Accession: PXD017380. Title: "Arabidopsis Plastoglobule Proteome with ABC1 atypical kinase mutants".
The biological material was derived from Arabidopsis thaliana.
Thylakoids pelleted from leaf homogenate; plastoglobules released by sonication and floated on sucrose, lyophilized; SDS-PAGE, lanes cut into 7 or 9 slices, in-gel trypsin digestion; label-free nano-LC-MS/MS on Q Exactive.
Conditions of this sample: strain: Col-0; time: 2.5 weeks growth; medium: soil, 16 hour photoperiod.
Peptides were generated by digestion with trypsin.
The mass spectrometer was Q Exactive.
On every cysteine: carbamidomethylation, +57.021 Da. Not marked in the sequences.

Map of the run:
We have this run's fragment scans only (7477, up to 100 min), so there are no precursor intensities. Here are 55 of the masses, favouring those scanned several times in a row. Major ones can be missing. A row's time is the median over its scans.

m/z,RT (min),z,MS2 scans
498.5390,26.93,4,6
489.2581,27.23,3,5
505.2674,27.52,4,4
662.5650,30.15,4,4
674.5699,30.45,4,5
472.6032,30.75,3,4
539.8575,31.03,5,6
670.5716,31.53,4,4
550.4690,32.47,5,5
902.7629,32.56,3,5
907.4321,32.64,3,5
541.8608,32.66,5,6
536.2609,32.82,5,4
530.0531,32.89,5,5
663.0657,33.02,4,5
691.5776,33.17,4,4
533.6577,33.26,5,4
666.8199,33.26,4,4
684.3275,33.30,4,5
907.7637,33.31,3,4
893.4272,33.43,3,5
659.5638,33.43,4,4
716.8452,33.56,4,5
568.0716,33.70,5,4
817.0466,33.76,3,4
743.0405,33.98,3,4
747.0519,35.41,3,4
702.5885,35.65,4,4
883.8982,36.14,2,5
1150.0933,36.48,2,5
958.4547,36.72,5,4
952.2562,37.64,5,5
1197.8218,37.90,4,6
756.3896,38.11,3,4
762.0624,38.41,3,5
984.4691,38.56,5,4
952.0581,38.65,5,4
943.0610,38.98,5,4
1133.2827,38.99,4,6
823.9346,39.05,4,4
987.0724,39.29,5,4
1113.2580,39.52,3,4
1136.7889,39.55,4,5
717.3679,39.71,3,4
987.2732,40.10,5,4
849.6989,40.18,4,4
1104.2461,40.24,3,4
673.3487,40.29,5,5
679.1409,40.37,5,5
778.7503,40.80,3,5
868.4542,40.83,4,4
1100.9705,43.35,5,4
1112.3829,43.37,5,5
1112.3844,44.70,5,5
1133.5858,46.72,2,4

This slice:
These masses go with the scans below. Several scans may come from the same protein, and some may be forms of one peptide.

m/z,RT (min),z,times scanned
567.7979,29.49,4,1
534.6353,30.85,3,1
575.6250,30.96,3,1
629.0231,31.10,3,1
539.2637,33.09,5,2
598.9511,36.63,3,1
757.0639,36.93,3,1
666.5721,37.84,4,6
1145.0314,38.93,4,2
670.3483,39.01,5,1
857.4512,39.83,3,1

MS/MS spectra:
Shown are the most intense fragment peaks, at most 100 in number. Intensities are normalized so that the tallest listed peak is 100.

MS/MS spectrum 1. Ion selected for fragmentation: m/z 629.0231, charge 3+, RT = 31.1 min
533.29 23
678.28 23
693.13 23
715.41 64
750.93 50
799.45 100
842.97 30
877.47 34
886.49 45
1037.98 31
Assigned peaks: y13^2 (715.41), y14^2 +A (750.93), y16^2 +SP (842.97), y17^2 +S (886.49), b16^2 (799.45), y17-18^2 (877.47)
Call: LSSPATLNSRVATVSLP(+15.99)R (0.30); or other (0.70)
Protein: Trypsin (P00761, Sus scrofa), a common contaminant, if the peptide is right

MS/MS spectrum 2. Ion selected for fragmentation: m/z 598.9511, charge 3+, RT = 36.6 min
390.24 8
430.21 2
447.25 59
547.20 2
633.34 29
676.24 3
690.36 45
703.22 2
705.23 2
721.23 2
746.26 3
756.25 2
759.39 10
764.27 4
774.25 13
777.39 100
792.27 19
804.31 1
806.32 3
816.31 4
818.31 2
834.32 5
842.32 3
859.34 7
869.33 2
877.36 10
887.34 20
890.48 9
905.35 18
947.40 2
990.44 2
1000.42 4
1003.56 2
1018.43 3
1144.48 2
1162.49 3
Assigned peaks: y5 (690.36), y6 +S (777.39), y7 +I (890.48), y8 +L (1003.56), b8 (792.27), b9 +L (905.35), b10 +I (1018.43), y6-18 (759.39), b8-18 (774.25), b9-18 (887.34), b10-18 (1000.42)
Call: SSQSDDN(+0.98)GLISNCKLR (0.35); or other (0.65)
Protein: RING/FYVE/PHD zinc finger superfamily protein (At5g36670, F4K4G6), if the peptide is right

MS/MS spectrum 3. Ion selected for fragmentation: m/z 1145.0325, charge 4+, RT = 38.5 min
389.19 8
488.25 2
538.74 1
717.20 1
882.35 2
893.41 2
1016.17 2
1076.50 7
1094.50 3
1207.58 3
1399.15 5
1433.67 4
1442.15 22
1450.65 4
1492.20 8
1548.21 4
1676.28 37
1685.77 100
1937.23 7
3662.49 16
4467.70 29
Assigned peaks: no assignments
Call: unidentified

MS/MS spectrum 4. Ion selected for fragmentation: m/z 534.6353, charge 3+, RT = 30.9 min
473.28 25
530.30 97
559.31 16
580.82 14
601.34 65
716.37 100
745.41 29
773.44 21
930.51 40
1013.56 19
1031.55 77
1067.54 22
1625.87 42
Assigned peaks: y4 (473.28), y5 +G (530.30), y6 +A (601.34), y7 +D (716.37), y9 +TI (930.51), y10 +T (1031.55), b7 (773.44)
Call: LSELKTTIDAGLGQR (0.99)
Protein: V-type proton ATPase subunit a3 (VHA-a3, Q8W4S4)

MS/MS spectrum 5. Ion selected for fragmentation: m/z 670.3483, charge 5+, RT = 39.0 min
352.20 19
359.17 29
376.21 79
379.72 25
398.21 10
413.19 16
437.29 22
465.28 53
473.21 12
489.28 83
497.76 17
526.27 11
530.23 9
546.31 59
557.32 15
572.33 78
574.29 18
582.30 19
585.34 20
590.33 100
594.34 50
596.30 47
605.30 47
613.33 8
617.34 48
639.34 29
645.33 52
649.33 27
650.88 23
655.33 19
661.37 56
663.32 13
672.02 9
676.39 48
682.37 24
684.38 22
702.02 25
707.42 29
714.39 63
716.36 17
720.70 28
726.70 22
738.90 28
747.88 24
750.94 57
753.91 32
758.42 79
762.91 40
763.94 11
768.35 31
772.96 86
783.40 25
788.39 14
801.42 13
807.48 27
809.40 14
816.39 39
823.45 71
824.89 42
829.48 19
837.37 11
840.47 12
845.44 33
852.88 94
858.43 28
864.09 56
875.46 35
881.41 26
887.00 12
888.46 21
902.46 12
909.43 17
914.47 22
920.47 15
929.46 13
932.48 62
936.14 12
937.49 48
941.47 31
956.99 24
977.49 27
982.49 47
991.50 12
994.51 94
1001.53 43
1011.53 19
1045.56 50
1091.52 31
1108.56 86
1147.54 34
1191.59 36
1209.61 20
Assigned peaks: y4 (489.28), y5 +T (590.33), y6 +A (661.37), y7 +P (758.42), y7^2 (379.72), y8 +S (845.44), y9 +S (932.48), y10 +L (1045.56), y25^3 (929.46), b4 (465.28), b6 +PN (676.39), b7 +F (823.45), b8 +N (937.49), b9 +G (994.51), b9^2 (497.76), b10 +N (1108.56), b11 +T (1209.61), b11^2 (605.30), b23^3 (864.09), b27^3 (991.50), y3-17 (359.17), y9-18 (914.47), b8-17 (920.47), b9-17 (977.49), b10-17 (1091.52), b11-18 (1191.59), b11-18^2 (596.30), a4 (437.29), ITH internal (352.20), PNFN internal (473.21)
Call: IITHPNFNGNTLDNDIM(+15.99)LIKLSSPATLNSR, carrying a sodium ion in place of a proton (+21.982 Da) at an undetermined site (0.90)
Protein: Trypsin (P00761, Sus scrofa), a common contaminant

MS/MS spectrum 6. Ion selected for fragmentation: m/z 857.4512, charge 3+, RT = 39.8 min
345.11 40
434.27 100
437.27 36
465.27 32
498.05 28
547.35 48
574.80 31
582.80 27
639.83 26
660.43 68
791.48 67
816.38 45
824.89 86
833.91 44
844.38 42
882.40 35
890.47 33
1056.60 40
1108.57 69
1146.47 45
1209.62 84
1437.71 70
Assigned peaks: y4 (434.27), y5 +I (547.35), y6 +L (660.43), y7 +M (791.48), b10 (1108.57), b11 +T (1209.62), b13 +LD (1437.71), b15^2 +ND (833.91), b15-18^2 (824.89), DND internal (345.11)
Call: IITHPNFNGNTLDNDIMLIKLSS (0.90)
Protein: Trypsin (P00761, Sus scrofa), a common contaminant

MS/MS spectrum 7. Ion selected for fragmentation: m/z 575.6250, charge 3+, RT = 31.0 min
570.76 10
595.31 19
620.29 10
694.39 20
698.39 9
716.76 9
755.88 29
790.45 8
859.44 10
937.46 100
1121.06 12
Assigned peaks: no assignments
Call: none found

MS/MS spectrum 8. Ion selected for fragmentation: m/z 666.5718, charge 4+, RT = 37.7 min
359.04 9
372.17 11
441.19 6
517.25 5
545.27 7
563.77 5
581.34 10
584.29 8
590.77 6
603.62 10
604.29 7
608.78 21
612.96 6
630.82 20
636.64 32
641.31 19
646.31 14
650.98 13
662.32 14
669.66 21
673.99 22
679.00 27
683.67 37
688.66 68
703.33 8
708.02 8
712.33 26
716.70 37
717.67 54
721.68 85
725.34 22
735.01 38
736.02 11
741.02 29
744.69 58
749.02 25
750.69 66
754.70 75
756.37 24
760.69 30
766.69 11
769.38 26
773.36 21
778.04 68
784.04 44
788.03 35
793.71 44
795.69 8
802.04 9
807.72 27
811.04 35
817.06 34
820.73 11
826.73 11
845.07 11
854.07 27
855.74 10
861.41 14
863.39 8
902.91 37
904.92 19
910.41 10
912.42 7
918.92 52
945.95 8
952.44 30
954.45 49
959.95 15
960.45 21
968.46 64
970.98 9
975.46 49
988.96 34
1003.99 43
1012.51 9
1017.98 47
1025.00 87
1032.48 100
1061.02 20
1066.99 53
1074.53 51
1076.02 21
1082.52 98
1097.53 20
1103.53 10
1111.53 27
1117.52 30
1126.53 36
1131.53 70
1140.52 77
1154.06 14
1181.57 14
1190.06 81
Assigned peaks: no assignments
Call: no confident match

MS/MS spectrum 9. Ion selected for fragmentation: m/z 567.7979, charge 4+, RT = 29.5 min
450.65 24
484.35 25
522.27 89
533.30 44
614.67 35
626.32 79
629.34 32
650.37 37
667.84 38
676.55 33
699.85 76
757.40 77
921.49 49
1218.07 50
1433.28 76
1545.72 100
Assigned peaks: y4 (522.27), y5 +K (650.37), y8^2 +TWK (533.30), y10^2 +AD (626.32), y11^2 +M(+15.99) (699.85), b8 (757.40), y11-64^2 (667.84), PHPPSL internal (629.34)
Call: GAPHPPSLLM(+15.99)ADTWKKPYSR (0.90)
Protein: Glycine dehydrogenase (decarboxylating) 1, mitochondrial (GLDP1, Q94B78) (or a close relative)

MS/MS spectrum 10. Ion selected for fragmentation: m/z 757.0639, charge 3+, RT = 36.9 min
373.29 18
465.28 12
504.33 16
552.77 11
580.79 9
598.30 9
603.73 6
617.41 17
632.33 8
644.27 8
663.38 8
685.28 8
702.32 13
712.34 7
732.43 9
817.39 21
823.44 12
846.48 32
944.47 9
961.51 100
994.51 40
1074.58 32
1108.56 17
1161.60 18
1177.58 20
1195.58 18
Assigned peaks: y4 (504.33), y5 +I (617.41), y6 +D (732.43), y7 +N (846.48), y8 +D (961.51), y9 +L (1074.58), y10 +S (1161.60), b4 (465.28), b7 +PNF (823.44), b9 +NG (994.51), b10 +N (1108.56), b11 +S (1195.58), b11^2 (598.30), b13^2 +LD (712.34), y8-17 (944.47), b11-18 (1177.58)
Call: IITHPNFNGNSLDNDIMLIK (0.75); or other (0.25)

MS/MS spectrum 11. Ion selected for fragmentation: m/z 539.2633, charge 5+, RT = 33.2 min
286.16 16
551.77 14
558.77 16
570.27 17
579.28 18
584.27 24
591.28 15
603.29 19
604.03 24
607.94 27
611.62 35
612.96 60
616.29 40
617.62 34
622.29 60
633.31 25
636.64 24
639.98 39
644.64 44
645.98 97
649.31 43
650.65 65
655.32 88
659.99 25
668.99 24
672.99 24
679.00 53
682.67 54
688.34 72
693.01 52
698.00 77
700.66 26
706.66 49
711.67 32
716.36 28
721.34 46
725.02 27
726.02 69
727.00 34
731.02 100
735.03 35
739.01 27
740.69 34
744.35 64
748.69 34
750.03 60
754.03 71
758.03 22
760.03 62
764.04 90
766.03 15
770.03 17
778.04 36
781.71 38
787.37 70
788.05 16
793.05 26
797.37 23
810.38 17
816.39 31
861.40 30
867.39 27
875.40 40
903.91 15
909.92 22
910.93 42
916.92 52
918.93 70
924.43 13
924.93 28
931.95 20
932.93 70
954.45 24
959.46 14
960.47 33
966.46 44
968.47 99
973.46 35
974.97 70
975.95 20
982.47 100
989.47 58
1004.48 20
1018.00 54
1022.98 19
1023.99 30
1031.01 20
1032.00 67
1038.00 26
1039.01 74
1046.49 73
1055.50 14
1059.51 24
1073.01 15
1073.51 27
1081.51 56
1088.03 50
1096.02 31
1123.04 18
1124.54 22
Assigned peaks: no assignments
Call: unassigned

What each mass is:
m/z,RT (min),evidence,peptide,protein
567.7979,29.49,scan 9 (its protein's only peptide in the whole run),GAPHPPSLLM(+15.99)ADTWKKPYSR,GLDP1 (or a close relative) (rests on one peptide)
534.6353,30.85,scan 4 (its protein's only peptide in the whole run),LSELKTTIDAGLGQR,VHA-a3 (rests on one peptide)
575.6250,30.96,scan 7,unassigned,-
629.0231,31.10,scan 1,LSSPATLNSRVATVSLP(+15.99)R (only a guess),"Trypsin (P00761) of Sus scrofa, a contaminant, if the peptide is right"
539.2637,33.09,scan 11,unassigned,-
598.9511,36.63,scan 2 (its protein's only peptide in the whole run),SSQSDDN(+0.98)GLISNCKLR (only a guess),"RING/FYVE/PHD zinc finger superfamily protein (F4K4G6), if the peptide is right (rests on one peptide)"
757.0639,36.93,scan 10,IITHPNFNGNSLDNDIMLIK (uncertain),-
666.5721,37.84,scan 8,unassigned,-
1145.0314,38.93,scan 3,unassigned,-
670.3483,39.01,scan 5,IITHPNFNGNTLDNDIM(+15.99)LIKLSSPATLNSR with a sodium ion in place of a proton (+21.982 Da); the site is not settled,"Trypsin (P00761) of Sus scrofa, a contaminant"
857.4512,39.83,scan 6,IITHPNFNGNTLDNDIMLIKLSS,"Trypsin (P00761) of Sus scrofa, a contaminant"

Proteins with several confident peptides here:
- Scans 5 and 6: 2 peptides of Trypsin (P00761, Sus scrofa), a common contaminant. These scans cover residues 78-107 of its 231 residues. Scan 1 may belong here too.